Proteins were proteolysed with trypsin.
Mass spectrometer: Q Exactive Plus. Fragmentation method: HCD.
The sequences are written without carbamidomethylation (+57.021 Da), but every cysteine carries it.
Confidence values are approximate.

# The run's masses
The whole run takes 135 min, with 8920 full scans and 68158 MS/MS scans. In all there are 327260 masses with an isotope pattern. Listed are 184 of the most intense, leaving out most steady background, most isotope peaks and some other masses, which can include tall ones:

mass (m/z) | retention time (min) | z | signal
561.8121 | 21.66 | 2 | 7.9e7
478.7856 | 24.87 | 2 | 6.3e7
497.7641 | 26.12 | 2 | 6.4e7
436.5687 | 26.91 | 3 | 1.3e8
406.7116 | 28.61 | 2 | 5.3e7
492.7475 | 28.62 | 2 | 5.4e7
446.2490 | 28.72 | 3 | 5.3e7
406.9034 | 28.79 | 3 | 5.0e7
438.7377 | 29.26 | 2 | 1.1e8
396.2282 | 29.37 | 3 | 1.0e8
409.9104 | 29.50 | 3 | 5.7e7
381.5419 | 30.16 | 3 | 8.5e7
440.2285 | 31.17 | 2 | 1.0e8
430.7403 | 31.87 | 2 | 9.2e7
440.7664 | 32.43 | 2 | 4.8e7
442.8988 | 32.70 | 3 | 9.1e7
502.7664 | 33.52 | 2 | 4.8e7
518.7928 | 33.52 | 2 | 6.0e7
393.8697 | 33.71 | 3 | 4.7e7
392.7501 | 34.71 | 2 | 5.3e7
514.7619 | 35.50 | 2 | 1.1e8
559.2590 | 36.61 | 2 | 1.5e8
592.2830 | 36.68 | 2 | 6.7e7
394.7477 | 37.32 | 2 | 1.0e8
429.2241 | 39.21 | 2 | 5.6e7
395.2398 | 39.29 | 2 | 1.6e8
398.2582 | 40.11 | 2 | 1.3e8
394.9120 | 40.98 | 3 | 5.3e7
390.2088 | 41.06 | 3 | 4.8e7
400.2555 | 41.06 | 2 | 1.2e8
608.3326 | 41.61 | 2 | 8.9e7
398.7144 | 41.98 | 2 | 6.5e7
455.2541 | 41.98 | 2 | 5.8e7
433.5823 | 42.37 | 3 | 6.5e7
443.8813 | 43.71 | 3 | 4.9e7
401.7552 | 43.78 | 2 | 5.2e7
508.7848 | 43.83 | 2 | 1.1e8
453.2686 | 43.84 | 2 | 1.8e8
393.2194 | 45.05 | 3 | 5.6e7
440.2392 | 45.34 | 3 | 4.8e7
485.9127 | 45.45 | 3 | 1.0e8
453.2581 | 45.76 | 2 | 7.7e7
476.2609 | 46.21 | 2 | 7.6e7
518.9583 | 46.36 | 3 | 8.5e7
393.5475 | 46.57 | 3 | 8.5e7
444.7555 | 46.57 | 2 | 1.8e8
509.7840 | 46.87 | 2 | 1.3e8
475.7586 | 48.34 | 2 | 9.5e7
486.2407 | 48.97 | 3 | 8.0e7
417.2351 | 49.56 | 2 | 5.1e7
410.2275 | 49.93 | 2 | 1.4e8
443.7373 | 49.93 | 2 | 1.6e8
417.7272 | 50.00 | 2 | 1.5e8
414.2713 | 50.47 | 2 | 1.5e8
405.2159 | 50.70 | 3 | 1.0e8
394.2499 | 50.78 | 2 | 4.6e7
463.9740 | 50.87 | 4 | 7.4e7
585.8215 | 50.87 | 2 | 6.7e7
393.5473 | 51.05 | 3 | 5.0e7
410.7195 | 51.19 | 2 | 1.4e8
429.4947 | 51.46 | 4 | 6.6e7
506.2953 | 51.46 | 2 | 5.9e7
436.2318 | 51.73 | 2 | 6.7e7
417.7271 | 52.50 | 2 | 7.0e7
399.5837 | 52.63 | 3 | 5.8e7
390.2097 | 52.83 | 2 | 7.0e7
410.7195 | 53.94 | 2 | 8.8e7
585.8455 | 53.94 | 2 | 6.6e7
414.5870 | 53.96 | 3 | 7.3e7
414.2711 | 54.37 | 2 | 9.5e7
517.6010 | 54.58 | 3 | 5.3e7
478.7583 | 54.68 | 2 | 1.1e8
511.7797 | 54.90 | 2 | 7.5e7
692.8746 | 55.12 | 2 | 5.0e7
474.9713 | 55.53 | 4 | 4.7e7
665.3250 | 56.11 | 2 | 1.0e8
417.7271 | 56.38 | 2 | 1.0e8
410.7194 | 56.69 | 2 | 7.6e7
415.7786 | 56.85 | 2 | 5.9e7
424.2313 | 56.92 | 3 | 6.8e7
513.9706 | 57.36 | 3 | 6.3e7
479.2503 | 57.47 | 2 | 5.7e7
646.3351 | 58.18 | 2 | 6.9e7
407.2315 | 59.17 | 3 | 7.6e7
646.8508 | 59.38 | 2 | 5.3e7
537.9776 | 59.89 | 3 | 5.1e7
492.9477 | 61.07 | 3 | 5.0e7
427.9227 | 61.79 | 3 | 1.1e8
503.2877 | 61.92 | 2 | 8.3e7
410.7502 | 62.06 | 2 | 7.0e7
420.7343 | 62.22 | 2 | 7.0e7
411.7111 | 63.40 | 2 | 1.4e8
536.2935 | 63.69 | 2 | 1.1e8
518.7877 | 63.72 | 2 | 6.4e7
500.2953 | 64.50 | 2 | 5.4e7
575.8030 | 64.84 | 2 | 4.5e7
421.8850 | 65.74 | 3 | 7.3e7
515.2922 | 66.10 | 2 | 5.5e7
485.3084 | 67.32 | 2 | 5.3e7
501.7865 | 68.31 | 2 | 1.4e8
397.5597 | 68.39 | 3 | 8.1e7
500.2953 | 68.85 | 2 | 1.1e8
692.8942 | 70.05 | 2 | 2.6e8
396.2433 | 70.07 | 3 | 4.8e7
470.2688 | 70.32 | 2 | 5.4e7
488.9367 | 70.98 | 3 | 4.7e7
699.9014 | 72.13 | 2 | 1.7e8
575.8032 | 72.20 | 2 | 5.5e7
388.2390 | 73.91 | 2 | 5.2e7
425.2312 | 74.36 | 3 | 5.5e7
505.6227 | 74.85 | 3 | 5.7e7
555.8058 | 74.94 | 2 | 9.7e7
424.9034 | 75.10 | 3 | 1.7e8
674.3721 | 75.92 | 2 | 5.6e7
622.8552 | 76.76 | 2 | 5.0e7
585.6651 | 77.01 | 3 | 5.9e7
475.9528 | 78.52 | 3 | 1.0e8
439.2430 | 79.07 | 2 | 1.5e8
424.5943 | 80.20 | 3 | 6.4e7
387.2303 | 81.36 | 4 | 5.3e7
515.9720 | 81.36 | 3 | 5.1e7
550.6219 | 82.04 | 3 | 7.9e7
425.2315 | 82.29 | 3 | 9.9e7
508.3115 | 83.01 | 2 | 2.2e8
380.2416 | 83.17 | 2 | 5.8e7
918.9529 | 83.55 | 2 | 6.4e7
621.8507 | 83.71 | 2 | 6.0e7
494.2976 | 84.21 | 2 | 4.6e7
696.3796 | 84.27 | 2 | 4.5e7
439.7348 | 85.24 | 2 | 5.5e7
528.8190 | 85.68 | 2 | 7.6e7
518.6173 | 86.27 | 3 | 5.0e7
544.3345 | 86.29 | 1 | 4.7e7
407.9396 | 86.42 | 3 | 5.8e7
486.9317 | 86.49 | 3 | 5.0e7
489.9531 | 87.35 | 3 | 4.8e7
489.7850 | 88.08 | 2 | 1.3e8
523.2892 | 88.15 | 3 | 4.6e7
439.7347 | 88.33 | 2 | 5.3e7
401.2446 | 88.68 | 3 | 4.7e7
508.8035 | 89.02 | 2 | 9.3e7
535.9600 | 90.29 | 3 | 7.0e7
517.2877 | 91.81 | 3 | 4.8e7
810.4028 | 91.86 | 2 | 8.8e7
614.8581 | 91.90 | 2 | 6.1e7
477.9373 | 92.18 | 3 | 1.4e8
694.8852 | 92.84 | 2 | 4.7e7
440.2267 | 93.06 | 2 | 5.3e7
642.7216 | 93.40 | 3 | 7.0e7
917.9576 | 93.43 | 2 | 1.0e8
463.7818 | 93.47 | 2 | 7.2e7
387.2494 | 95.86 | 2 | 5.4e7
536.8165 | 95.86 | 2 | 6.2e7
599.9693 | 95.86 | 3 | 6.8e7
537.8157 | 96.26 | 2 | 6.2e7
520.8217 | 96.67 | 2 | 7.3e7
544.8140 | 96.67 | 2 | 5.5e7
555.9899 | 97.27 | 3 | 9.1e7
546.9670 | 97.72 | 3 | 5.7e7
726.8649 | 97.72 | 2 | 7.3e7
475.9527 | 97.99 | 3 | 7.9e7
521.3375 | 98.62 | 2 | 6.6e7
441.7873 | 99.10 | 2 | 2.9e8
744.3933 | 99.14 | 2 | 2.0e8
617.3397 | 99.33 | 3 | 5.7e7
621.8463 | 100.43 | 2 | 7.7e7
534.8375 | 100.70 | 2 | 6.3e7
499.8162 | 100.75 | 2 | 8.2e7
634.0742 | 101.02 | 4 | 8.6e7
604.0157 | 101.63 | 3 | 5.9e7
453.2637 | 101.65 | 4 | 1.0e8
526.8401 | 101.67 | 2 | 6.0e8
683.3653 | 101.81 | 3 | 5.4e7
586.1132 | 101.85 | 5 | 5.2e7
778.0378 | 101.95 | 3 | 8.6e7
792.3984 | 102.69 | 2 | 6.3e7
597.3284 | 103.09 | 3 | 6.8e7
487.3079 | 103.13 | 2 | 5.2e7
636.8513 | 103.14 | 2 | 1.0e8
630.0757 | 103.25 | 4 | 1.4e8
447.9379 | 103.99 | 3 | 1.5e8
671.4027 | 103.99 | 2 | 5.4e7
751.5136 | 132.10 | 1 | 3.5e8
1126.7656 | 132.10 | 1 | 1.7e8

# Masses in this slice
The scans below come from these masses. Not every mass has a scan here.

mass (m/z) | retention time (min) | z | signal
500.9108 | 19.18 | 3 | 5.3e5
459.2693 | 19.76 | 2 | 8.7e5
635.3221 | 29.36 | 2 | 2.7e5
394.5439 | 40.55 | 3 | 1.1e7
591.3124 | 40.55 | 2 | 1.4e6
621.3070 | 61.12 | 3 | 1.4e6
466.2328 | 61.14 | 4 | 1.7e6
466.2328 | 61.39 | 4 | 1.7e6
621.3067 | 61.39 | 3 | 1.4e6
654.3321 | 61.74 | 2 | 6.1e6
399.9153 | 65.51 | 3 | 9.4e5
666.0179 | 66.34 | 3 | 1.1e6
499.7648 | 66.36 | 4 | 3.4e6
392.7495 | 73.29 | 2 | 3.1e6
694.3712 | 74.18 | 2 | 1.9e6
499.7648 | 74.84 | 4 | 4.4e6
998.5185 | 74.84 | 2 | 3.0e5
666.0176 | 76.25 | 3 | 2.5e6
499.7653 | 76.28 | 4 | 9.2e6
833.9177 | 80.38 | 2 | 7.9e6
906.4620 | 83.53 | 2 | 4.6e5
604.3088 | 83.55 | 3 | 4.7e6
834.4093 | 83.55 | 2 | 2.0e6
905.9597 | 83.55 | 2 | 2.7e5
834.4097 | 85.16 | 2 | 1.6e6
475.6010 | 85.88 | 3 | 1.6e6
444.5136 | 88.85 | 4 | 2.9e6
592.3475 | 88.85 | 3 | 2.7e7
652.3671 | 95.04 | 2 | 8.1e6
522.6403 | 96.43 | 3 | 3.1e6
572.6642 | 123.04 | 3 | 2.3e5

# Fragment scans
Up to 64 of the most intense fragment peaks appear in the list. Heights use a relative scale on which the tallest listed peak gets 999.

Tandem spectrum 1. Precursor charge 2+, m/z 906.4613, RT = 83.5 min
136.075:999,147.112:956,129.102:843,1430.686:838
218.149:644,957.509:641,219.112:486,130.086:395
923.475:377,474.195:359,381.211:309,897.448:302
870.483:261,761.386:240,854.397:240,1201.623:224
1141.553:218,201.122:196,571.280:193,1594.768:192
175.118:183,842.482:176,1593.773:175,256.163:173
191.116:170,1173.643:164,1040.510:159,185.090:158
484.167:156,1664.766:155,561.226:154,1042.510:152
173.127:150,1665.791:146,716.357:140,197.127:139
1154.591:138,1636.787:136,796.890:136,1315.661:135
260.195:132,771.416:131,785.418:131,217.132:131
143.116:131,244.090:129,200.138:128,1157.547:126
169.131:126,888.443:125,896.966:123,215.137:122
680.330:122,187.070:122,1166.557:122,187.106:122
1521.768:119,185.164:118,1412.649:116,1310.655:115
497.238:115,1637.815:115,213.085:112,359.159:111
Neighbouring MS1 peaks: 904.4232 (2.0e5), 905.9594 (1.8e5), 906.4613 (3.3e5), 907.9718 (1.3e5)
Ions assigned: {"y1-H2O": 129.102, "y1-NH3": 130.086, "immonium Y": 136.075, "y1": 147.112, "internal PV-CO": 169.131, "internal SP": 185.090, "internal VS": 187.106, "a2": 191.116, "internal PV": 197.127, "y2-H2O": 200.138, "y2-NH3": 201.122, "y2": 218.149, "b2": 219.112, "y3": 381.211, "internal PFND": 474.195, "y13²⁺": 761.386, "b7": 771.416, "y14²⁺": 796.890, "a8": 842.482, "y7": 854.397, "b8": 870.483, "p-H2O²⁺": 896.966, "p-NH3²⁺": 897.448, "b9": 957.509, "y9": 1040.510, "b11": 1201.623, "b12": 1315.661, "b13": 1430.686, "y13": 1521.768, "b14": 1593.773, "b14 iso1": 1594.768, "b15": 1664.766}
Putative IDs:
* FAAPVREVSPFNDYAK isolated at M+1	near certain, 99%

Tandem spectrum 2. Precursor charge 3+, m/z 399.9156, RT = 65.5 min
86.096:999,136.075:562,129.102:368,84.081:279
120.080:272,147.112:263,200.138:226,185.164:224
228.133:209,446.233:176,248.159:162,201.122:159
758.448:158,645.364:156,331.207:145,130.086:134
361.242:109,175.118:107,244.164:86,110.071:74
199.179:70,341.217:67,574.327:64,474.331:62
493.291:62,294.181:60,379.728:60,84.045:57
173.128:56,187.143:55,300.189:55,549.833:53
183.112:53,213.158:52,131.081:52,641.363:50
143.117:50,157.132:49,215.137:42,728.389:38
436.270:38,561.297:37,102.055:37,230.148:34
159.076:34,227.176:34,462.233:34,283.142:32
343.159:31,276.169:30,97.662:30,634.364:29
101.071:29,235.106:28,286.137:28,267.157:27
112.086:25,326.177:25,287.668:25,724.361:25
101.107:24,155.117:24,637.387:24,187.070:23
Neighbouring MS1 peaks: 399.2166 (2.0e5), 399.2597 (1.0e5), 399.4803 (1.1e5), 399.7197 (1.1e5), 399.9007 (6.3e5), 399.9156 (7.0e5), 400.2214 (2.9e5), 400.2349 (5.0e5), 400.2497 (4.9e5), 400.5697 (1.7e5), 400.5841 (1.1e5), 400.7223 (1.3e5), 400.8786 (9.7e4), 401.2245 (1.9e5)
Ions assigned: {"immonium K-NH3": 84.081, "immonium L/I": 86.096, "immonium K": 101.107, "immonium R-NH3": 112.086, "y1": 175.118, "a2": 185.164, "b2": 213.158, "y5²⁺": 287.668, "y3": 331.207, "internal LNI": 341.217, "y7²⁺": 379.728, "y8²⁺": 436.270, "y4": 446.233, "y9²⁺": 493.291, "y10²⁺": 549.833, "y5": 574.327, "y6": 645.364, "y7": 758.448}
Putative IDs:
* VLNILAKN[+0.9840]GVR	near certain, 99%

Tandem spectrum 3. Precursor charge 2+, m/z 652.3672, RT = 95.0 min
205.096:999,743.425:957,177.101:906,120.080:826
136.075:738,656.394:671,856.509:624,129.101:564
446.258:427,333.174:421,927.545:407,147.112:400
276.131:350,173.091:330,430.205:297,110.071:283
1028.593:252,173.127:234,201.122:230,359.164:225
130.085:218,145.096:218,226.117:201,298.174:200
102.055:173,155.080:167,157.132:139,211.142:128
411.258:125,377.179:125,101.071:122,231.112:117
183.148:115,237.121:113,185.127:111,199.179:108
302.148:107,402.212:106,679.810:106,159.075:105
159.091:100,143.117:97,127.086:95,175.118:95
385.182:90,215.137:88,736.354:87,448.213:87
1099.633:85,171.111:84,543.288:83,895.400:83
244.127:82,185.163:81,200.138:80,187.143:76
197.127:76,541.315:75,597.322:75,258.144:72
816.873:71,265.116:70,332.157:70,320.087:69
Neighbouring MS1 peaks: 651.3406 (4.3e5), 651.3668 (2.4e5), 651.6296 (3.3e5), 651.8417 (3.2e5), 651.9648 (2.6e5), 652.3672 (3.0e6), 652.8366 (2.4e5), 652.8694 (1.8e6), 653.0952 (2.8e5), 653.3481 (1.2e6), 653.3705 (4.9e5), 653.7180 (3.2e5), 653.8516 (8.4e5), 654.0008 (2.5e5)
Ions assigned: {"immonium E": 102.055, "immonium F": 120.080, "y1-H2O": 129.101, "y1-NH3": 130.085, "internal IG-CO": 143.117, "internal AT-CO": 145.096, "y1": 147.112, "internal AT-H2O": 155.080, "internal AI-CO": 157.132, "internal IG": 171.111, "internal AT": 173.091, "internal IS-CO": 173.127, "a2": 177.101, "internal PI-CO": 183.148, "internal AI": 185.127, "internal IS": 201.122, "b2": 205.096, "internal PI": 211.142, "internal ATA-H2O": 226.117, "internal ATA": 244.127, "y2-H2O": 258.144, "b3": 276.131, "internal ISP": 298.174, "y3": 333.174, "b4": 377.179, "internal ISPI": 411.258, "b5-H2O": 430.205, "y4": 446.258, "b5": 448.213, "y11-H2O²⁺": 541.315, "b6-H2O": 543.288, "y6": 656.394, "y7": 743.425, "y8": 856.509, "y9": 927.545, "y10": 1028.593, "y11": 1099.633}
Putative IDs:
* GFATAISPIIGEK	near certain, 99%

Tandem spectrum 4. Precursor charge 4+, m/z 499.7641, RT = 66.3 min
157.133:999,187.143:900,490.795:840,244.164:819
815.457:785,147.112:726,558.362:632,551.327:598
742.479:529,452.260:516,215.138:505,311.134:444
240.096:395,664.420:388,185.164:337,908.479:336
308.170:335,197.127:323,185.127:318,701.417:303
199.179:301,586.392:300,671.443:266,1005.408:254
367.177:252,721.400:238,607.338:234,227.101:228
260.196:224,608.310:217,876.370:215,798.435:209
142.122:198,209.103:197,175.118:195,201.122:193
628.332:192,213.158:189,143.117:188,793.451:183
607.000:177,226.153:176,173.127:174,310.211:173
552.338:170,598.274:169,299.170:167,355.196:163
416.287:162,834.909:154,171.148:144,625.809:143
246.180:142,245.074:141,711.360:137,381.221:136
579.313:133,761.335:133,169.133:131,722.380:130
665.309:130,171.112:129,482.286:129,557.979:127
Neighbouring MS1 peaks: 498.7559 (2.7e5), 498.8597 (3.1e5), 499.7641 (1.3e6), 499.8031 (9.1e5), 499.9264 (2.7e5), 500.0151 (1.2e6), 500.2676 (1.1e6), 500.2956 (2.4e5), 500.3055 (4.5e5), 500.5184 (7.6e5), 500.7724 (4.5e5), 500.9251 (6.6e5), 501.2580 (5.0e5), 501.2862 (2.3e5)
Ions assigned: {"y1": 147.112, "a2": 187.143, "b2-H2O": 197.127, "b2": 215.138, "y2-H2O": 226.153, "y2": 244.164, "internal VAH": 308.170, "b3-H2O": 310.211, "internal PEK": 355.196, "y3": 381.221, "y4": 452.260, "y5": 551.327, "y7": 793.451, "y15²⁺": 834.909, "y8": 908.479}
Putative IDs:
* LTIPEKDGAYDELVAHPK	near certain, 99%

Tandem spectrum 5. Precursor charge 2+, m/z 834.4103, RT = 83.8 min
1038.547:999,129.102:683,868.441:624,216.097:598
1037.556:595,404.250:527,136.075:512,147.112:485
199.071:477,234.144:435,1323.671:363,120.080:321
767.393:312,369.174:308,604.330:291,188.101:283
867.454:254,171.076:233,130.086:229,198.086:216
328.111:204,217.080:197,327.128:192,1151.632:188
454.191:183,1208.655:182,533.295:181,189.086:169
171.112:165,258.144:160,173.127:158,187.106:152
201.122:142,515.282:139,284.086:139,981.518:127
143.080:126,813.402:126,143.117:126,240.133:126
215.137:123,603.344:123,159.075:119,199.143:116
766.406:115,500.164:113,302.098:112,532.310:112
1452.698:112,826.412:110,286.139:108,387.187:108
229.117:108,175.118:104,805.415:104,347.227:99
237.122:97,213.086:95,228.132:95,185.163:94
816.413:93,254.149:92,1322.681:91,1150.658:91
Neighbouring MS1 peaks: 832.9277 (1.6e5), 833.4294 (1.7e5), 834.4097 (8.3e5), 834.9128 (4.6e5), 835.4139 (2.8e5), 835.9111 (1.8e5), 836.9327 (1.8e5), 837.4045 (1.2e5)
Ions assigned: {"y1-H2O": 129.102, "y1-NH3": 130.086, "immonium Y": 136.075, "internal GI-CO": 143.117, "y1": 147.112, "internal GI": 171.112, "internal LS-CO": 173.127, "a2": 188.101, "b2-H2O": 198.086, "b2-NH3": 199.071, "internal LS": 201.122, "internal LT": 215.137, "b2": 216.097, "internal GIG": 228.132, "y2": 234.144, "internal GLS-H2O": 240.133, "internal GLS": 258.144, "internal EDG-H2O": 284.086, "internal DGI": 286.139, "internal EDG": 302.098, "b3-H2O": 327.128, "b3-NH3": 328.111, "y3": 347.227, "internal Q[+0.9840]GLS": 387.187, "y4": 404.250, "b5-NH3": 500.164, "y5-H2O": 515.282, "y5": 533.295, "y6": 604.330, "y7": 767.393, "y8": 868.441, "y9": 981.518, "y10": 1038.547, "y11": 1151.632, "y12": 1208.655, "y13": 1323.671, "y14": 1452.698}
Putative IDs:
* NTEDGIGLTYAQ[+0.9840]GLSK	very likely, 95%

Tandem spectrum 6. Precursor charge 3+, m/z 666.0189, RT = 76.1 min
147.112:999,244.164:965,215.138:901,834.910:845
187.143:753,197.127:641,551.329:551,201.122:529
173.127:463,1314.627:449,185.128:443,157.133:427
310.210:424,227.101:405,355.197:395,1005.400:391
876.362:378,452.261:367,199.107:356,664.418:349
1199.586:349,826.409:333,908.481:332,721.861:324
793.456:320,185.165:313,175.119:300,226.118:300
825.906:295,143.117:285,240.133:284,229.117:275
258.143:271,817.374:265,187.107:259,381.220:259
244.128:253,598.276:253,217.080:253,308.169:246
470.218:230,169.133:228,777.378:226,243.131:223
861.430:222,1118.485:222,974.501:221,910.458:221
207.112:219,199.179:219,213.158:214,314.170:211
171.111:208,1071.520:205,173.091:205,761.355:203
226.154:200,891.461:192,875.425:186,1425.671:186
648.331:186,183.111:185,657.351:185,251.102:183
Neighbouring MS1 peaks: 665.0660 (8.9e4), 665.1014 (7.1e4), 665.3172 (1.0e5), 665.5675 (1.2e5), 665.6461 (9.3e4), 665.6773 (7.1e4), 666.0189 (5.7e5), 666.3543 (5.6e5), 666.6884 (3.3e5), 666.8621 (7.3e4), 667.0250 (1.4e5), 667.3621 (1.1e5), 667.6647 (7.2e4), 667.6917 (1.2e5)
Same neutral mass as scan 4, at another charge, but 10 min later. Recurring here: scan 4's y1, y2, y3, y4, y5, y7, y8 and y15²⁺.
Ions assigned: {"internal VA-CO": 143.117, "y1": 147.112, "internal VA": 171.111, "internal LV-CO": 185.165, "a2": 187.143, "b2-H2O": 197.127, "internal PE-CO": 199.107, "internal LV": 213.158, "b2": 215.138, "y2-H2O": 226.154, "internal PE": 227.101, "internal EK-H2O": 240.133, "internal EL": 243.131, "internal KD": 244.128, "y2": 244.164, "internal EK": 258.143, "internal VAH": 308.169, "b3-H2O": 310.210, "internal PEK": 355.197, "y3": 381.220, "y4": 452.261, "internal PEKD": 470.218, "y5": 551.329, "internal PEKDGA": 598.276, "y6": 664.418, "y13²⁺": 721.861, "y14-H2O²⁺": 777.378, "y7": 793.456, "y15-H2O²⁺": 825.906, "y15-NH3²⁺": 826.409, "y15²⁺": 834.910, "y16²⁺": 891.461, "y8": 908.481, "b10-NH3": 1071.520, "y11": 1199.586, "y12": 1314.627}
Putative IDs:
* LTIPEKDGAYDELVAHPK	near certain, 99%

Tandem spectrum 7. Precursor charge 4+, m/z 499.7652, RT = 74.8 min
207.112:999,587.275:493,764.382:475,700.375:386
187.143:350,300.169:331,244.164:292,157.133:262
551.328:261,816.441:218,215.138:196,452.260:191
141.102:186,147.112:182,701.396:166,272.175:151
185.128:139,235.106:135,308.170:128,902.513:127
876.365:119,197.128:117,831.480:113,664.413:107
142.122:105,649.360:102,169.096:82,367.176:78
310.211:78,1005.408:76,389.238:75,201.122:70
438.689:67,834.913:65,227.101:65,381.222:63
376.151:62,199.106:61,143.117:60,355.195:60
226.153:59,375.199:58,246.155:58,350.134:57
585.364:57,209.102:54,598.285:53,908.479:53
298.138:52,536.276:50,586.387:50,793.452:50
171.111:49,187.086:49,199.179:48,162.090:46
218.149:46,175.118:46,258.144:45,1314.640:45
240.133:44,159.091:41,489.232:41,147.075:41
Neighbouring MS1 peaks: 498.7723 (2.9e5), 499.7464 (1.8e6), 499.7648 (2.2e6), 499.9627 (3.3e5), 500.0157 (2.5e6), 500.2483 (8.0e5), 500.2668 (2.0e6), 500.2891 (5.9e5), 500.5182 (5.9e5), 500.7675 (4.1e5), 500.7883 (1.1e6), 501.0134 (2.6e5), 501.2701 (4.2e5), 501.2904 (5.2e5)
The same neutral mass as scan 6, in a different charge state. Recurring here: that scan's y2, y3, y4, y5, y6, y7, y8 and y15²⁺.
Ions assigned: {"y1": 147.112, "a2": 187.143, "b2-H2O": 197.128, "b2": 215.138, "y2-H2O": 226.153, "y2": 244.164, "internal VAH": 308.170, "b3-H2O": 310.211, "internal AYD": 350.134, "internal PEK": 355.195, "y3": 381.222, "y4": 452.260, "y9²⁺": 536.276, "y5": 551.328, "y6": 664.413, "b14-NH3²⁺": 764.382, "y7": 793.452, "y15²⁺": 834.913, "y8": 908.479}
Putative IDs:
* LTIPEKDGAYDELVAHPK	near certain, 99%

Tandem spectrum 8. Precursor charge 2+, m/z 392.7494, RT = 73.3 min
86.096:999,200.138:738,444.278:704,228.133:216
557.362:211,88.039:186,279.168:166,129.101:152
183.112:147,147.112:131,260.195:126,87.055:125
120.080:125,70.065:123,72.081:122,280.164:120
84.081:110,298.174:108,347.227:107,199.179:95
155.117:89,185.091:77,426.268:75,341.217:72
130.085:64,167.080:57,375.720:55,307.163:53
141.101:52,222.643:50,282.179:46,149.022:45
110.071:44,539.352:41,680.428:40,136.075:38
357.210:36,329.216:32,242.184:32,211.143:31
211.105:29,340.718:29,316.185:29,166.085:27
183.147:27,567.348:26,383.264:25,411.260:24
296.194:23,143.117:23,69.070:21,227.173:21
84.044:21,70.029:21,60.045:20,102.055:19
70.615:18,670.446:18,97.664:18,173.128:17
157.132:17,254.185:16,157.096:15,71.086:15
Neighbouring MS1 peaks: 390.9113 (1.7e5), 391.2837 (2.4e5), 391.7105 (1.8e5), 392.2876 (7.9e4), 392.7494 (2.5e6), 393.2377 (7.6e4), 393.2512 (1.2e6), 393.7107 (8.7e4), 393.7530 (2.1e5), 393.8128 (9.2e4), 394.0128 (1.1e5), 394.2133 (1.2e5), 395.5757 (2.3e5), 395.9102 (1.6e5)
Ions assigned: {"immonium S": 60.045, "immonium P": 70.065, "immonium K-NH3": 84.081, "immonium L/I": 86.096, "a1": 87.055, "y1-H2O": 129.101, "y1-NH3": 130.085, "y1": 147.112, "internal PS-CO": 157.096, "internal PS-H2O": 167.080, "internal IP-CO": 183.147, "internal PS": 185.091, "internal LI-CO": 199.179, "a2": 200.138, "b2-NH3": 211.105, "internal IP": 211.143, "y4²⁺": 222.643, "internal LI": 227.173, "b2": 228.133, "y2-H2O": 242.184, "y2": 260.195, "internal IPS-H2O": 280.164, "internal IPS": 298.174, "y3-H2O": 329.216, "b3": 341.217, "y3": 347.227, "internal LIPS": 411.260, "y4-H2O": 426.268, "y4": 444.278, "y5-H2O": 539.352, "y5": 557.362, "y6": 670.446}
Putative IDs:
* NLIPSLK	near certain, 99%

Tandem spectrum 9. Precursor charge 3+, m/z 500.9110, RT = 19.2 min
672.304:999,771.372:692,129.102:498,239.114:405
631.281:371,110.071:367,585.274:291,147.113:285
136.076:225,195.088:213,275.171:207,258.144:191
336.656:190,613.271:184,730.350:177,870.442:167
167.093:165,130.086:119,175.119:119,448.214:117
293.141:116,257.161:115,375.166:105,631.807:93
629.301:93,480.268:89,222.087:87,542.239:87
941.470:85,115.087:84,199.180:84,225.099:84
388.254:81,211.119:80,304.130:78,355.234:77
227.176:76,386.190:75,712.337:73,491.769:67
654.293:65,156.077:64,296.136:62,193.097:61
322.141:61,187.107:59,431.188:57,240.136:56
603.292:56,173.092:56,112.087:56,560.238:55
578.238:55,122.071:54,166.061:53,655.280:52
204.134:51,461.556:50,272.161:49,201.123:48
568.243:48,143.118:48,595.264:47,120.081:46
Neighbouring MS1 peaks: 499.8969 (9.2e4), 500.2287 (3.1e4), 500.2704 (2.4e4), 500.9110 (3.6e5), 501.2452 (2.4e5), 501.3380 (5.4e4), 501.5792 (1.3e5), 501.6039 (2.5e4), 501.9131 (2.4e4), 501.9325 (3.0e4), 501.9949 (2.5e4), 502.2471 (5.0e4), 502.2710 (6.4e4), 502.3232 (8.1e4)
Ions assigned: {"immonium H": 110.071, "immonium R-NH3": 112.087, "immonium Y": 136.076, "internal HG-CO": 167.093, "internal TA": 173.092, "internal VS": 187.107, "internal HG": 195.088, "a2": 211.119, "internal SH": 225.099, "b2": 239.114, "internal TAV": 272.161, "y5²⁺": 293.141, "b3": 296.136, "internal GYT-H2O": 304.130, "internal GYT": 322.141, "y6²⁺": 336.656, "y7²⁺": 386.190, "y4-NH3": 431.188, "y4": 448.214, "internal VSHR": 480.268, "b5-H2O": 542.239, "b5": 560.238, "y5-NH3": 568.243, "y5": 585.274, "y11²⁺": 603.292, "b6-H2O": 613.271, "b6": 631.281, "y12²⁺": 631.807, "y6-H2O": 654.293, "y6-NH3": 655.280, "y6": 672.304, "b7-H2O": 712.337, "b7": 730.350, "y7": 771.372, "y8": 870.442, "y9": 941.470}
Putative IDs:
* THGYTAVVSHRSGE	near certain, 99%

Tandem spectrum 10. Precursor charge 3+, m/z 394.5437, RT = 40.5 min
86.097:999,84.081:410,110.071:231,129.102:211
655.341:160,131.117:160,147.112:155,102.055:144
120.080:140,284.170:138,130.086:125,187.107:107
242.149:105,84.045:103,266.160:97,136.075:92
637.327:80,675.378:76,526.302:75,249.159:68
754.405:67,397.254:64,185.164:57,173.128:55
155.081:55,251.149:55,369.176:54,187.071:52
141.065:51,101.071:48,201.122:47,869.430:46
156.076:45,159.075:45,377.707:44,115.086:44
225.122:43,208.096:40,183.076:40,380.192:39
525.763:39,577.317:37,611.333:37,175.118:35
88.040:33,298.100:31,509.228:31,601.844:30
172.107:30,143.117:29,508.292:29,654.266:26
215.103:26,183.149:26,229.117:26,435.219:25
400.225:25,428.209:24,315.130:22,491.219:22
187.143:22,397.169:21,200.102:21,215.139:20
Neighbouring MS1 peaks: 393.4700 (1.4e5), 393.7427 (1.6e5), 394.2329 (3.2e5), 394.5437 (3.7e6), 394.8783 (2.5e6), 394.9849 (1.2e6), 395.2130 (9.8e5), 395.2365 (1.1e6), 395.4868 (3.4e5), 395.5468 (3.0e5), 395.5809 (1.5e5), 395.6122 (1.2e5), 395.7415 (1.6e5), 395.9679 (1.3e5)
Ions assigned: {"immonium E-H2O": 84.045, "immonium K-NH3": 84.081, "immonium L/I": 86.097, "immonium D": 88.040, "immonium Q": 101.071, "immonium E": 102.055, "immonium H": 110.071, "y1-H2O": 129.102, "y1-NH3": 130.086, "y1": 147.112, "internal AD-CO": 159.075, "internal QA-CO": 172.107, "internal AD": 187.071, "internal DV-CO": 187.107, "internal QA": 200.102, "internal VE-CO": 201.122, "internal DV": 215.103, "b2-NH3": 225.122, "internal VE": 229.117, "b2": 242.149, "internal LH": 251.149, "y2-H2O": 266.160, "y2": 284.170, "internal QAD": 315.130, "y6²⁺": 377.707, "internal ELH": 380.192, "y3": 397.254, "b4": 428.209, "y7²⁺": 435.219, "y9-H2O²⁺": 525.763, "y4": 526.302, "y5-H2O": 637.327, "y5": 655.341, "y6": 754.405, "y7": 869.430}
Putative IDs:
* LQADVEELHK	near certain, 99%

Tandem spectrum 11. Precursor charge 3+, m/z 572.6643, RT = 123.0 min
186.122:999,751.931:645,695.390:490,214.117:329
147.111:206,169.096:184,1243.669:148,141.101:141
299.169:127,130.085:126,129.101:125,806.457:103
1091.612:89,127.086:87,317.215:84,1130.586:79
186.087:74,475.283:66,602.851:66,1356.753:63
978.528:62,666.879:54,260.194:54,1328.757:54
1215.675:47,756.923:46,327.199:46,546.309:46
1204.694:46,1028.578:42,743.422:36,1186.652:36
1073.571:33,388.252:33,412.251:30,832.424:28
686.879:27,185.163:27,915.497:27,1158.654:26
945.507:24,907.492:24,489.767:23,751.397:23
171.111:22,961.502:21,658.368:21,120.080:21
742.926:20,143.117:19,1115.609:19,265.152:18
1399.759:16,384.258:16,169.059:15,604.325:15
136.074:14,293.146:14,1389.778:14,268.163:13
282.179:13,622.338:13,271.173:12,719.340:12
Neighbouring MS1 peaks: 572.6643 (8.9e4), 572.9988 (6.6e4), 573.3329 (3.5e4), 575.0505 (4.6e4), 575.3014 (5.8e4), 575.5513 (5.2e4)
Ions assigned: {"immonium F": 120.080, "y1-H2O": 129.101, "y1-NH3": 130.085, "internal IG-CO": 143.117, "y1": 147.111, "internal IG": 171.111, "internal GQ": 186.087, "a2": 186.122, "b2": 214.117, "y2": 260.194, "internal IGQ": 299.169, "y3": 317.215, "b3": 327.199, "y4": 388.252, "internal IGQI": 412.251, "y5": 475.283, "y9²⁺": 489.767, "y10²⁺": 546.309, "y11²⁺": 602.851, "y6": 604.325, "y12-NH3²⁺": 658.368, "y12²⁺": 666.879, "y13-NH3²⁺": 686.879, "y13²⁺": 695.390, "y14-H2O²⁺": 742.926, "y14-NH3²⁺": 743.422, "y7": 751.397, "y14²⁺": 751.931, "y8": 907.492, "y9-NH3": 961.502, "y9": 978.528, "y10": 1091.612, "y11": 1204.694, "y13": 1389.778, "b13": 1399.759}
Putative IDs:
* NVIGQILARFESAGLK	near certain, 99%

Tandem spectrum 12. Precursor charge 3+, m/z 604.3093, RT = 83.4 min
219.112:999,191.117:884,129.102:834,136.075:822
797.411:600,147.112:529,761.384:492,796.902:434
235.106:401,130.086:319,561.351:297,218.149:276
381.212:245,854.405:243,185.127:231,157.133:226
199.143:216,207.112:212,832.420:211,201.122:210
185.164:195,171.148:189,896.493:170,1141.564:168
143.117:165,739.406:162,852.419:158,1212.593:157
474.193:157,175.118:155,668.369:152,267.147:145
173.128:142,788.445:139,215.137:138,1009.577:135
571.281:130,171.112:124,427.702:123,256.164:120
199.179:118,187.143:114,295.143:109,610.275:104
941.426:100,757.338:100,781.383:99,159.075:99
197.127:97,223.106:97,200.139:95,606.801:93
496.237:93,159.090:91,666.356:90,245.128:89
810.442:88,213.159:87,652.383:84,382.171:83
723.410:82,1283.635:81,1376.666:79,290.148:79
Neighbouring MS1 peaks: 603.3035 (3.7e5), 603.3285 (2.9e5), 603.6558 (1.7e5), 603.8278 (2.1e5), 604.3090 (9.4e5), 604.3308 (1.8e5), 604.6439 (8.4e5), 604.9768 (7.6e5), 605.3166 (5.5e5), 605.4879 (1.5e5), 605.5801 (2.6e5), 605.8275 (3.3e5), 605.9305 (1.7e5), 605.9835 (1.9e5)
Ions assigned: {"y1-H2O": 129.102, "y1-NH3": 130.086, "immonium Y": 136.075, "y1": 147.112, "a2": 191.117, "internal PV": 197.127, "y2-H2O": 200.139, "y2-NH3": 201.122, "internal YA-CO": 207.112, "y2": 218.149, "b2": 219.112, "internal YA": 235.106, "internal PF": 245.128, "b3": 290.148, "y3": 381.212, "y7²⁺": 427.702, "internal PFND": 474.193, "y4": 496.237, "y5": 610.275, "internal PVREVS": 668.369, "y13²⁺": 761.384, "y14²⁺": 796.902, "y14²⁺ iso1": 797.411, "y15²⁺": 832.420, "y7": 854.405, "y8": 941.426}
Putative IDs:
* FAAPVREVSPFNDYAK	near certain, 99%

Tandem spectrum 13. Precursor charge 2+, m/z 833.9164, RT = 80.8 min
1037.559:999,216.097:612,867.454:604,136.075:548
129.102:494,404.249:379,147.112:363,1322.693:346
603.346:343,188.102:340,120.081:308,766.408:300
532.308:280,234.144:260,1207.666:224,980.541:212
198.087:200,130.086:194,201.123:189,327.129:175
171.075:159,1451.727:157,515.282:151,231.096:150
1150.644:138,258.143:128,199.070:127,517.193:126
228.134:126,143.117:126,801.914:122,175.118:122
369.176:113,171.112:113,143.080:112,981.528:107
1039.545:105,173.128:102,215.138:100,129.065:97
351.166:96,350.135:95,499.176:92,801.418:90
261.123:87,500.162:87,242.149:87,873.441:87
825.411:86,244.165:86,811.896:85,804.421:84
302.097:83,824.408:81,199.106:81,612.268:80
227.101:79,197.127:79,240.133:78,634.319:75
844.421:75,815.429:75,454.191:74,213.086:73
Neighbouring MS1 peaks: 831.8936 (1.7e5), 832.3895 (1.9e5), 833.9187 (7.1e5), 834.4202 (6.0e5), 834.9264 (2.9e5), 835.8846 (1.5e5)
Compared with scan 5, the neutral mass is about 0.99 Da lighter. Recurring here: that scan's b2, y1, y2 and y4. Moved by the same mass: scan 5's y5 to 532.308, y6 to 603.346, y7 to 766.408, y8 to 867.454, y9 to 980.541.
Ions assigned: {"y1-H2O": 129.102, "y1-NH3": 130.086, "immonium Y": 136.075, "internal GI-CO": 143.117, "y1": 147.112, "internal GI": 171.112, "internal LS-CO": 173.128, "a2": 188.102, "internal LT-H2O": 197.127, "b2-H2O": 198.087, "b2-NH3": 199.070, "internal LS": 201.123, "internal TE-H2O": 213.086, "internal LT": 215.138, "b2": 216.097, "internal GIG": 228.134, "internal TE": 231.096, "y2": 234.144, "internal GLS-H2O": 240.133, "internal GLS": 258.143, "internal EDG": 302.097, "b3-H2O": 327.129, "y4": 404.249, "b5-H2O": 499.176, "b5-NH3": 500.162, "y5-NH3": 515.282, "b5": 517.193, "y5": 532.308, "y6": 603.346, "b6-H2O": 612.268, "y7": 766.408, "p-NH3²⁺": 825.411, "y8": 867.454, "y9": 980.541, "y10": 1037.559, "y11": 1150.644, "y12": 1207.666, "y13": 1322.693, "y14": 1451.727}
Putative IDs:
* NTEDGIGLTYAQGLSK	near certain, 99%

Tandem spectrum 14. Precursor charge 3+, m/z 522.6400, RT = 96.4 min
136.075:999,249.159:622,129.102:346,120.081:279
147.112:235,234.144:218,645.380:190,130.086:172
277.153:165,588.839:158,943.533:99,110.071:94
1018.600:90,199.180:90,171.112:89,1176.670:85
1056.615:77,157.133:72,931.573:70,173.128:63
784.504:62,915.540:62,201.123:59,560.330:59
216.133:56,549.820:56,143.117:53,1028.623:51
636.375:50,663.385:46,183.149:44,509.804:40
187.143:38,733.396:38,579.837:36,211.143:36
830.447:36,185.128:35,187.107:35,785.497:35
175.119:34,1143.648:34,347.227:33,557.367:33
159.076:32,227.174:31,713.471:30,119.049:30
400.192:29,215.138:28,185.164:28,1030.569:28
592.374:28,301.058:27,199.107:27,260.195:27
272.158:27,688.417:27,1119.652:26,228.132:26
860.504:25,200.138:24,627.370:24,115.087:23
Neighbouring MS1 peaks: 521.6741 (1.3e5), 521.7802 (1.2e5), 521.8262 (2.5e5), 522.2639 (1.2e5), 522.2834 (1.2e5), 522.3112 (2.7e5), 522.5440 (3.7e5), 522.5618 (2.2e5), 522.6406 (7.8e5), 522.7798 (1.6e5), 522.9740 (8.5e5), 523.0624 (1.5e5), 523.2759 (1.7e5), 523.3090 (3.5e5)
Ions assigned: {"immonium F": 120.081, "y1-H2O": 129.102, "y1-NH3": 130.086, "immonium Y": 136.075, "internal LG-CO": 143.117, "y1": 147.112, "internal GT": 159.076, "internal LG": 171.112, "internal IS-CO": 173.128, "internal PL-CO": 183.149, "internal LL-CO": 199.180, "internal IS": 201.123, "internal PL": 211.143, "y2-H2O": 216.133, "internal LL": 227.174, "y2": 234.144, "a2": 249.159, "internal LGT": 272.158, "b2": 277.153, "y3": 347.227, "y9²⁺": 509.804, "y5": 557.367, "y10²⁺": 560.330, "y11-H2O²⁺": 579.837, "y11²⁺": 588.839, "y12-H2O²⁺": 636.375, "y12²⁺": 645.380, "y6": 713.471, "y7": 784.504, "y8": 931.573, "y9": 1018.600, "y10": 1119.652, "y11": 1176.670}
Putative IDs:
* YLLGTSFARPLISK	near certain, 99%

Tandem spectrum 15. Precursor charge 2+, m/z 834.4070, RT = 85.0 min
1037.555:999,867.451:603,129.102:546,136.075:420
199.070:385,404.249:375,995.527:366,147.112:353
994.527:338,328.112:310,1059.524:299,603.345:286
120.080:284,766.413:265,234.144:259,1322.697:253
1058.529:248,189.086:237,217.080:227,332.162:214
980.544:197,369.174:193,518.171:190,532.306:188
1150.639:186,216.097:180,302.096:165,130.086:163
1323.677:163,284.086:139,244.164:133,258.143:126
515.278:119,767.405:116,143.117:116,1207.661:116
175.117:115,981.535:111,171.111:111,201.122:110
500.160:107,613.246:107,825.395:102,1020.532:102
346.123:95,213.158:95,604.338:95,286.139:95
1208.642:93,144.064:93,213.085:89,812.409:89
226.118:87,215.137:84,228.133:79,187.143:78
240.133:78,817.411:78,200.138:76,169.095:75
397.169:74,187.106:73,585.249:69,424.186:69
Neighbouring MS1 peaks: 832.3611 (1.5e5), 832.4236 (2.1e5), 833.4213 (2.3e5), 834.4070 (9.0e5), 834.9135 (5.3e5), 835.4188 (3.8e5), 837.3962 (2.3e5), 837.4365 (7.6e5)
Same precursor as scan 5. A modification may sit on another residue here, which would move the fragments between the two sites. Shared peaks include scan 5's y1, y2 and y4.
Ions assigned: {"y1-H2O": 129.102, "y1-NH3": 130.086, "immonium Y": 136.075, "internal GI-CO": 143.117, "y1": 147.112, "internal GI": 171.111, "internal LT-CO": 187.143, "a2": 189.086, "b2-H2O": 199.070, "internal LS": 201.122, "internal LT": 215.137, "b2": 217.080, "internal GIG": 228.133, "y2": 234.144, "internal GLS-H2O": 240.133, "internal GLS": 258.143, "internal EDG-H2O": 284.086, "internal DGI": 286.139, "internal EDG": 302.096, "b3-H2O": 328.112, "b3": 346.123, "y4": 404.249, "b5-H2O": 500.160, "y5-NH3": 515.278, "b5": 518.171, "y5": 532.306, "y6": 603.345, "y12²⁺": 604.338, "b6-H2O": 613.246, "y7": 766.413, "p-H2O²⁺": 825.395, "y8": 867.451, "y9": 980.544, "y10-NH3": 1020.532, "y10": 1037.555, "y11": 1150.639, "y12": 1207.661, "y13": 1322.697}
Putative IDs:
* N[+0.9840]TEDGIGLTYAQGLSK	near certain, 99%

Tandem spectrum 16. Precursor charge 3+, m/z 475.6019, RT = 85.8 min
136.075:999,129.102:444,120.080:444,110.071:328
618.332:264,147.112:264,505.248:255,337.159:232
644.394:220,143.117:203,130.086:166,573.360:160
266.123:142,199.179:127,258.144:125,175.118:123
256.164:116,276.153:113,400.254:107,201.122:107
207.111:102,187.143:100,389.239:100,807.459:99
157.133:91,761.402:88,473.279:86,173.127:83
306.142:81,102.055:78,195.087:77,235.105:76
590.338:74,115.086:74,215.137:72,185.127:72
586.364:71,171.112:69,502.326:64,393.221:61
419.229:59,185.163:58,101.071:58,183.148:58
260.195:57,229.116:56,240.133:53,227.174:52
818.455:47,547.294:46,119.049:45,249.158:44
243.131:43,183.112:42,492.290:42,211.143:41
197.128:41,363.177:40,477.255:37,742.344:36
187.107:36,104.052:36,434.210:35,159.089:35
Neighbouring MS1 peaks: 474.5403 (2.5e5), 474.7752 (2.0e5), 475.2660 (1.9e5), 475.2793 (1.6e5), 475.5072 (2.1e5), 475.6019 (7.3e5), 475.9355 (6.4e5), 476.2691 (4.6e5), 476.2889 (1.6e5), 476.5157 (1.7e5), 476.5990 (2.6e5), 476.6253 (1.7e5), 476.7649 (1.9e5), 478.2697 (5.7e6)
Ions assigned: {"immonium E": 102.055, "immonium H": 110.071, "y1-H2O": 129.102, "y1-NH3": 130.086, "immonium Y": 136.075, "y1": 147.112, "internal AL-CO": 157.133, "internal AL": 185.127, "b2": 195.087, "internal LI-CO": 199.179, "internal YA-CO": 207.111, "internal IE-CO": 215.137, "internal LI": 227.174, "internal YA": 235.105, "internal AAP": 240.133, "internal IE": 243.131, "internal AAL": 256.164, "y2-H2O": 258.144, "b3": 266.123, "y2": 276.153, "internal YAA": 306.142, "b4": 337.159, "y3": 389.239, "internal ALYA": 419.229, "b5": 434.210, "a6": 477.255, "y4": 502.326, "b6": 505.248, "y5": 573.360, "a7": 590.338, "b7": 618.332, "y6": 644.394, "y7": 807.459}
Putative IDs:
* GHAAPALYAALIEK	near certain, 99%

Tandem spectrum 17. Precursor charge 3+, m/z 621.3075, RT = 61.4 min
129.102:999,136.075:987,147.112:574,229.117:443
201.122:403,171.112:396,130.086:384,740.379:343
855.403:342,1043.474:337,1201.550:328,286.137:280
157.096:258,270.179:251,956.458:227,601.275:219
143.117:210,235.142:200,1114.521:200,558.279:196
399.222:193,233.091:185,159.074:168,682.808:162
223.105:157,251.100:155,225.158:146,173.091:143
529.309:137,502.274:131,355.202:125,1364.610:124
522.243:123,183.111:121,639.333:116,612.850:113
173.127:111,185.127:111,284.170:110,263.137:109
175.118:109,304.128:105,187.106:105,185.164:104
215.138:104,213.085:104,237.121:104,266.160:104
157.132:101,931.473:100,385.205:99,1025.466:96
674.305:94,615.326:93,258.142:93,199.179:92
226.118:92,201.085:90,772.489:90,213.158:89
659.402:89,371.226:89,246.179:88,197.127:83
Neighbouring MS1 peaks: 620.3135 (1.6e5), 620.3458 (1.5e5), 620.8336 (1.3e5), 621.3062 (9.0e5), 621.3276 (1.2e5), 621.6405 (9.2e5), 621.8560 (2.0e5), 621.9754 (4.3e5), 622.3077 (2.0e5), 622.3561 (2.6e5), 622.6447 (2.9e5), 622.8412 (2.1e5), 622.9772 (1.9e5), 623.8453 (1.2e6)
Ions assigned: {"y1-H2O": 129.102, "y1-NH3": 130.086, "immonium Y": 136.075, "a2": 143.117, "y1": 147.112, "internal GV": 157.096, "internal SA": 159.074, "b2": 171.112, "internal VE-CO": 201.122, "internal YS-CO": 223.105, "internal VE": 229.117, "internal YS-H2O": 233.091, "internal VY-CO": 235.142, "internal YS": 251.100, "internal VY": 263.137, "y2-H2O": 266.160, "b3": 270.179, "y2": 284.170, "internal GVE": 286.137, "y3": 355.202, "a4": 371.226, "internal GVEV": 385.205, "b4": 399.222, "y4": 502.274, "y9²⁺": 522.243, "y11²⁺": 601.275, "y5": 639.333, "y12-NH3²⁺": 674.305, "y12²⁺": 682.808, "y6": 740.379, "y7": 855.403, "y8": 956.458, "y9-H2O": 1025.466, "y9": 1043.474, "y10": 1114.521, "y11": 1201.550, "y12": 1364.610}
Putative IDs:
* LGVEVYSASTDTHFAHK	near certain, 99%

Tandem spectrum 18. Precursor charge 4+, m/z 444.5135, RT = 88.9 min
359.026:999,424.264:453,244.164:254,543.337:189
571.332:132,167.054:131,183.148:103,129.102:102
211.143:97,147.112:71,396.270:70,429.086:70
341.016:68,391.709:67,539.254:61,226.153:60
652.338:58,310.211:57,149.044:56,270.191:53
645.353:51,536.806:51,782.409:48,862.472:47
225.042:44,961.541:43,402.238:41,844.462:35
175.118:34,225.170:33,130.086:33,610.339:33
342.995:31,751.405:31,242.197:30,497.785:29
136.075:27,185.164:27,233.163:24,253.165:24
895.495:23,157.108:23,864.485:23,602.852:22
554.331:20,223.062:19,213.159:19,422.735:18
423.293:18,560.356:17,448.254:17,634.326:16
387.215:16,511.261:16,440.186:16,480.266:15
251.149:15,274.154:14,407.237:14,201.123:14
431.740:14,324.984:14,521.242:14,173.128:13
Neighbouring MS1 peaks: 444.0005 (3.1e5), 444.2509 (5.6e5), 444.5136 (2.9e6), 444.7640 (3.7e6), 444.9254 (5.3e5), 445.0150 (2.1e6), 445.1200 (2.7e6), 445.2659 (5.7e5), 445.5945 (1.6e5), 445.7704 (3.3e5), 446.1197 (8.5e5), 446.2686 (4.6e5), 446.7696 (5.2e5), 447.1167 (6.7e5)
Ions assigned: {"y1-H2O": 129.102, "y1-NH3": 130.086, "y1": 147.112, "b3-H2O²⁺": 175.118, "y2-H2O": 226.153, "a2": 242.197, "y2": 244.164, "b2-NH3": 253.165, "b2": 270.191, "internal PIV": 310.211, "y8²⁺": 391.709, "a4": 396.270, "y12³⁺": 402.238, "b4-NH3": 407.237, "internal PIVL": 423.293, "b4": 424.264, "y9²⁺": 448.254, "y10²⁺": 497.785, "a5": 543.337, "y11²⁺": 554.331, "internal PIVLH": 560.356, "b5": 571.332, "y12²⁺": 602.852, "y7": 645.353, "y8": 782.409, "y9": 895.495}
Putative IDs:
* RIPGFPIVLHGSSAVPK	near certain, 99%

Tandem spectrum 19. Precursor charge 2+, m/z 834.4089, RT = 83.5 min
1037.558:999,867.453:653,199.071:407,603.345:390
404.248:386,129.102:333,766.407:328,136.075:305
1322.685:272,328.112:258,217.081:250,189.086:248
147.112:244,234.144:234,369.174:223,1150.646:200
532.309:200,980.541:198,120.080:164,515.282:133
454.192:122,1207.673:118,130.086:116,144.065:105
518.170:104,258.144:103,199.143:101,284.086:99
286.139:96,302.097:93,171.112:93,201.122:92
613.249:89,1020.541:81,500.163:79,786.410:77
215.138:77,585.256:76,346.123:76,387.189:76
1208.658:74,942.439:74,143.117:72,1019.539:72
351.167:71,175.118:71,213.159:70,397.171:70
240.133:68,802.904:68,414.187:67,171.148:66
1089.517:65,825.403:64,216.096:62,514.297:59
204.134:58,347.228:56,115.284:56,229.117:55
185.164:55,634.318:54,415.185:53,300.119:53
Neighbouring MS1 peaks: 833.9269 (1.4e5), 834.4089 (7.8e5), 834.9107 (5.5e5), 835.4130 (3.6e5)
Same precursor as scan 5 and at about the same time. A modification may sit on another residue here, which would move the fragments between the two sites. Shared peaks include scan 5's y1, y2, y3 and y4.
Ions assigned: {"y1-H2O": 129.102, "y1-NH3": 130.086, "immonium Y": 136.075, "internal GI-CO": 143.117, "y1": 147.112, "internal GI": 171.112, "a2": 189.086, "b2-H2O": 199.071, "internal LS": 201.122, "internal LT": 215.138, "b2": 217.081, "y2": 234.144, "internal GLS-H2O": 240.133, "internal GLS": 258.144, "internal EDG-H2O": 284.086, "internal DGI": 286.139, "internal EDG": 302.097, "b3-H2O": 328.112, "b3": 346.123, "y3": 347.228, "y4": 404.248, "b5-H2O": 500.163, "y5-H2O": 514.297, "y5-NH3": 515.282, "b5": 518.170, "y5": 532.309, "y6": 603.345, "b6-H2O": 613.249, "y7": 766.407, "p-H2O²⁺": 825.403, "y8": 867.453, "y9": 980.541, "y10-NH3": 1020.541, "y10": 1037.558, "y11": 1150.646, "y12": 1207.673, "y13": 1322.685}
Putative IDs:
* N[+0.9840]TEDGIGLTYAQGLSK	near certain, 99%

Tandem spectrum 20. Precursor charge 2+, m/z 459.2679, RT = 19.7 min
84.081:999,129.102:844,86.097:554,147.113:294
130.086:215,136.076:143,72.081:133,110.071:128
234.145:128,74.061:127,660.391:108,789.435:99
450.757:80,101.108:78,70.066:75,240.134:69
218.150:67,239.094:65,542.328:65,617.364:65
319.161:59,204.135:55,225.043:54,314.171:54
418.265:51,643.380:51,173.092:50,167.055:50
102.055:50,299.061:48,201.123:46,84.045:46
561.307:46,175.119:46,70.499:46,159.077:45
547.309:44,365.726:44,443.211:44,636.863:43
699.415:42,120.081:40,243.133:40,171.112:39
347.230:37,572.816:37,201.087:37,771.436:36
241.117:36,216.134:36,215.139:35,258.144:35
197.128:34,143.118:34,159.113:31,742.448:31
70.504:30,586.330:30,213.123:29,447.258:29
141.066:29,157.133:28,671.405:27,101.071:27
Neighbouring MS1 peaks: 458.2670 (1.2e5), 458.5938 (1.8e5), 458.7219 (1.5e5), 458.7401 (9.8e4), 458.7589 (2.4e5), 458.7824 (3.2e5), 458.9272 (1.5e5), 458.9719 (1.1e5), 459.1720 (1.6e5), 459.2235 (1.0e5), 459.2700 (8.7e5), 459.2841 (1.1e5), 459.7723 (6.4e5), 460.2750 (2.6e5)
Ions assigned: {"immonium E-H2O": 84.045, "immonium K-NH3": 84.081, "immonium L/I": 86.097, "a1": 101.108, "immonium E": 102.055, "y1-H2O": 129.102, "y1-NH3": 130.086, "y1": 147.113, "b4-NH3²⁺": 213.123, "y2-H2O": 216.134, "y2": 234.145, "b2-H2O": 240.134, "b2-NH3": 241.117, "b2": 258.144, "internal ELA": 314.171, "y3": 347.230, "internal ELAE": 443.211, "p-NH3²⁺": 450.757, "y5": 547.309, "y6": 660.391, "y7": 789.435}
Putative IDs:
* KELAELSK	near certain, 99%

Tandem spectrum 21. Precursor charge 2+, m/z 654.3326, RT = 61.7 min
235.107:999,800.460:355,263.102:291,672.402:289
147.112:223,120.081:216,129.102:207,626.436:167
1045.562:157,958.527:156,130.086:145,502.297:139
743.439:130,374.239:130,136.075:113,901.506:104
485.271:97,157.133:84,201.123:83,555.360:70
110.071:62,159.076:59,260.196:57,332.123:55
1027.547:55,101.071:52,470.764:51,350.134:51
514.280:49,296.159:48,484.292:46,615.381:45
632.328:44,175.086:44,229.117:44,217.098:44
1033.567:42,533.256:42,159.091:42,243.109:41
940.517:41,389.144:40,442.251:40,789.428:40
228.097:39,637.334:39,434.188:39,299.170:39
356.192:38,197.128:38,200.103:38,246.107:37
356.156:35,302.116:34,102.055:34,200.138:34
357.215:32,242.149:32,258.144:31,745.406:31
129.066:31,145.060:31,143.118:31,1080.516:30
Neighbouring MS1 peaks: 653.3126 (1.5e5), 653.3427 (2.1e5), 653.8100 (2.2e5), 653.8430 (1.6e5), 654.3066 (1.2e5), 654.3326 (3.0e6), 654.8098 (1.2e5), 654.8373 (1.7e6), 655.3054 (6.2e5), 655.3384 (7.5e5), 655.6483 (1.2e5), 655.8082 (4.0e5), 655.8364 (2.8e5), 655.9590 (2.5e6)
Ions assigned: {"immonium Q": 101.071, "immonium F": 120.081, "internal GA": 129.066, "y1-H2O": 129.102, "y1-NH3": 130.086, "internal SG": 145.060, "y1": 147.112, "internal GT": 159.076, "internal SGT-H2O": 228.097, "a2": 235.107, "internal IQ": 242.149, "internal QN": 243.109, "internal SGT": 246.107, "y2": 260.196, "b2": 263.102, "internal GIQ": 299.170, "b3-H2O": 332.123, "b3": 350.134, "internal IQN": 356.192, "y3-NH3": 357.215, "y3": 374.239, "b4-H2O": 389.144, "y9-H2O²⁺": 442.251, "y10-H2O²⁺": 470.764, "y4-NH3": 485.271, "y4": 502.297, "y11-H2O²⁺": 514.280, "y5": 615.381, "y6": 672.402, "y7": 743.439, "y8": 800.460, "y9": 901.506, "y10-H2O": 940.517, "y10": 958.527, "y11-H2O": 1027.547, "y11": 1045.562}
Putative IDs:
* DFSGTGAGIQNIK	near certain, 99%

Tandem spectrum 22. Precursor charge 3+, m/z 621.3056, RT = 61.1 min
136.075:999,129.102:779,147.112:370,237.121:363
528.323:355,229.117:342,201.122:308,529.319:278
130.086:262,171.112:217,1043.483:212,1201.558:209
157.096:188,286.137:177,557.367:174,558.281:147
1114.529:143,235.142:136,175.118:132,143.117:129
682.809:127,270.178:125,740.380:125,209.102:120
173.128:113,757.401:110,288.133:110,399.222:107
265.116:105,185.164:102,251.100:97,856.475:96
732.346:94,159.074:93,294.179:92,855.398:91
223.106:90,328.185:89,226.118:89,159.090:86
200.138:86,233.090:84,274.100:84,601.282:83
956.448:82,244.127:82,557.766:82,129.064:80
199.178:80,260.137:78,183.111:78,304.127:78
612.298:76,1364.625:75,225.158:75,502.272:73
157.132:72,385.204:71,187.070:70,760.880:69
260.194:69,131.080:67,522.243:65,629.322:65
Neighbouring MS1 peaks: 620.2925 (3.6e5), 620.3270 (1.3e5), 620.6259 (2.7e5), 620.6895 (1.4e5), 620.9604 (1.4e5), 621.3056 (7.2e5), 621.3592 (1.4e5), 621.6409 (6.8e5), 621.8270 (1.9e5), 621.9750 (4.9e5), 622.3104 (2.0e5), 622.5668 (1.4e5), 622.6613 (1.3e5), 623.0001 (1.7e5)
The same precursor as scan 17 and at about the same time. The peaks in common include scan 17's y8, y9, y9²⁺, y10, y11, y11²⁺, y12 and y12²⁺.
Ions assigned: {"y1-H2O": 129.102, "y1-NH3": 130.086, "immonium Y": 136.075, "a2": 143.117, "y1": 147.112, "b2": 171.112, "b3": 270.178, "internal GVE": 286.137, "internal VEV": 328.185, "internal GVEV": 385.204, "b4": 399.222, "y4": 502.272, "y9²⁺": 522.243, "y10²⁺": 557.766, "y11²⁺": 601.282, "y12²⁺": 682.809, "y13²⁺": 732.346, "y6": 740.380, "y7": 855.398, "y8": 956.448, "y9": 1043.483, "y10": 1114.529, "y11": 1201.558, "y12": 1364.625}
Putative IDs:
* LGVEVYSASTDTHFAHK	near certain, 99%

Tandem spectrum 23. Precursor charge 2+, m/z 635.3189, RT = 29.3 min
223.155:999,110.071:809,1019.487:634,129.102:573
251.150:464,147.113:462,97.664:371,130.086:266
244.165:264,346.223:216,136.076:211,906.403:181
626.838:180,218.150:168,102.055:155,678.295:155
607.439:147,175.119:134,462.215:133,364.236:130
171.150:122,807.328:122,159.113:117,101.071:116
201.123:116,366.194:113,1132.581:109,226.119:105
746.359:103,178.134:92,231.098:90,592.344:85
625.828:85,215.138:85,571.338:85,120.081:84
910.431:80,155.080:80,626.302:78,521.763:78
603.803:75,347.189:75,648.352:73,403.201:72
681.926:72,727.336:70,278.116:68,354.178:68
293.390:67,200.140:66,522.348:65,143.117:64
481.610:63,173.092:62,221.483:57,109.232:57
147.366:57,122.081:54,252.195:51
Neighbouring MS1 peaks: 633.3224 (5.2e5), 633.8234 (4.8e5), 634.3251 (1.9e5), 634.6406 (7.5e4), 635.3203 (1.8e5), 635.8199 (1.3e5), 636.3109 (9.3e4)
Ions assigned: {"immonium E": 102.055, "immonium H": 110.071, "y1-H2O": 129.102, "y1-NH3": 130.086, "y1": 147.113, "y2-H2O": 200.140, "y2-NH3": 201.123, "y2": 218.150, "a2": 223.155, "b2": 251.150, "b3-H2O": 346.223, "y3": 347.189, "b3": 364.236, "y4": 462.215, "b5": 592.344, "y6": 678.295, "y7": 807.328, "y8": 906.403, "y9": 1019.487, "y10": 1132.581}
Putative IDs:
* HILVESEDEAK	near certain, 99%

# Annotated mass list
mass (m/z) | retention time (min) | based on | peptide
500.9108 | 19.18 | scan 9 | THGYTAVVSHRSGE
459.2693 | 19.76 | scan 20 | KELAELSK
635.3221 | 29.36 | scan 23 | HILVESEDEAK
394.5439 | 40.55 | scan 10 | LQADVEELHK
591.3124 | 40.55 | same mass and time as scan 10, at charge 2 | LQADVEELHK
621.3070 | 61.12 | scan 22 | LGVEVYSASTDTHFAHK
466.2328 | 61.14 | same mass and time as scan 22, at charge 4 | LGVEVYSASTDTHFAHK
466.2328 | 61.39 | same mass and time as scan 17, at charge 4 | LGVEVYSASTDTHFAHK
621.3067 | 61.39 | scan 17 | LGVEVYSASTDTHFAHK
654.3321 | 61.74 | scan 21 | DFSGTGAGIQNIK
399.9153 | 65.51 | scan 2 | VLNILAKN[+0.9840]GVR
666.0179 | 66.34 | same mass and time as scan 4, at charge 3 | LTIPEKDGAYDELVAHPK
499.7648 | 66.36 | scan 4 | LTIPEKDGAYDELVAHPK
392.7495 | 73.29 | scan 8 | NLIPSLK
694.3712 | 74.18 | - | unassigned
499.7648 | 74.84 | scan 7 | LTIPEKDGAYDELVAHPK
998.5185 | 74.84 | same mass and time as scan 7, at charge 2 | LTIPEKDGAYDELVAHPK
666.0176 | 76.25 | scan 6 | LTIPEKDGAYDELVAHPK
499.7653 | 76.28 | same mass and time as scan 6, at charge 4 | LTIPEKDGAYDELVAHPK
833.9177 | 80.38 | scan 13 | NTEDGIGLTYAQGLSK
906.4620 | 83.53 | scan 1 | FAAPVREVSPFNDYAK isolated at M+1
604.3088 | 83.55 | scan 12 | FAAPVREVSPFNDYAK
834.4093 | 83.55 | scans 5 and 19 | N[+0.9840]TEDGIGLTYAQGLSK
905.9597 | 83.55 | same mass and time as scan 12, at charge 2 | FAAPVREVSPFNDYAK
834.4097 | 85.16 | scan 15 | N[+0.9840]TEDGIGLTYAQGLSK
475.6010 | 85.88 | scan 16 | GHAAPALYAALIEK
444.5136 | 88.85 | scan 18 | RIPGFPIVLHGSSAVPK
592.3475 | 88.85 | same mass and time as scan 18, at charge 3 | RIPGFPIVLHGSSAVPK
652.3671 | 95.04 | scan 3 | GFATAISPIIGEK
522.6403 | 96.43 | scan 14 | YLLGTSFARPLISK
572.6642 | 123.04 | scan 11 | NVIGQILARFESAGLK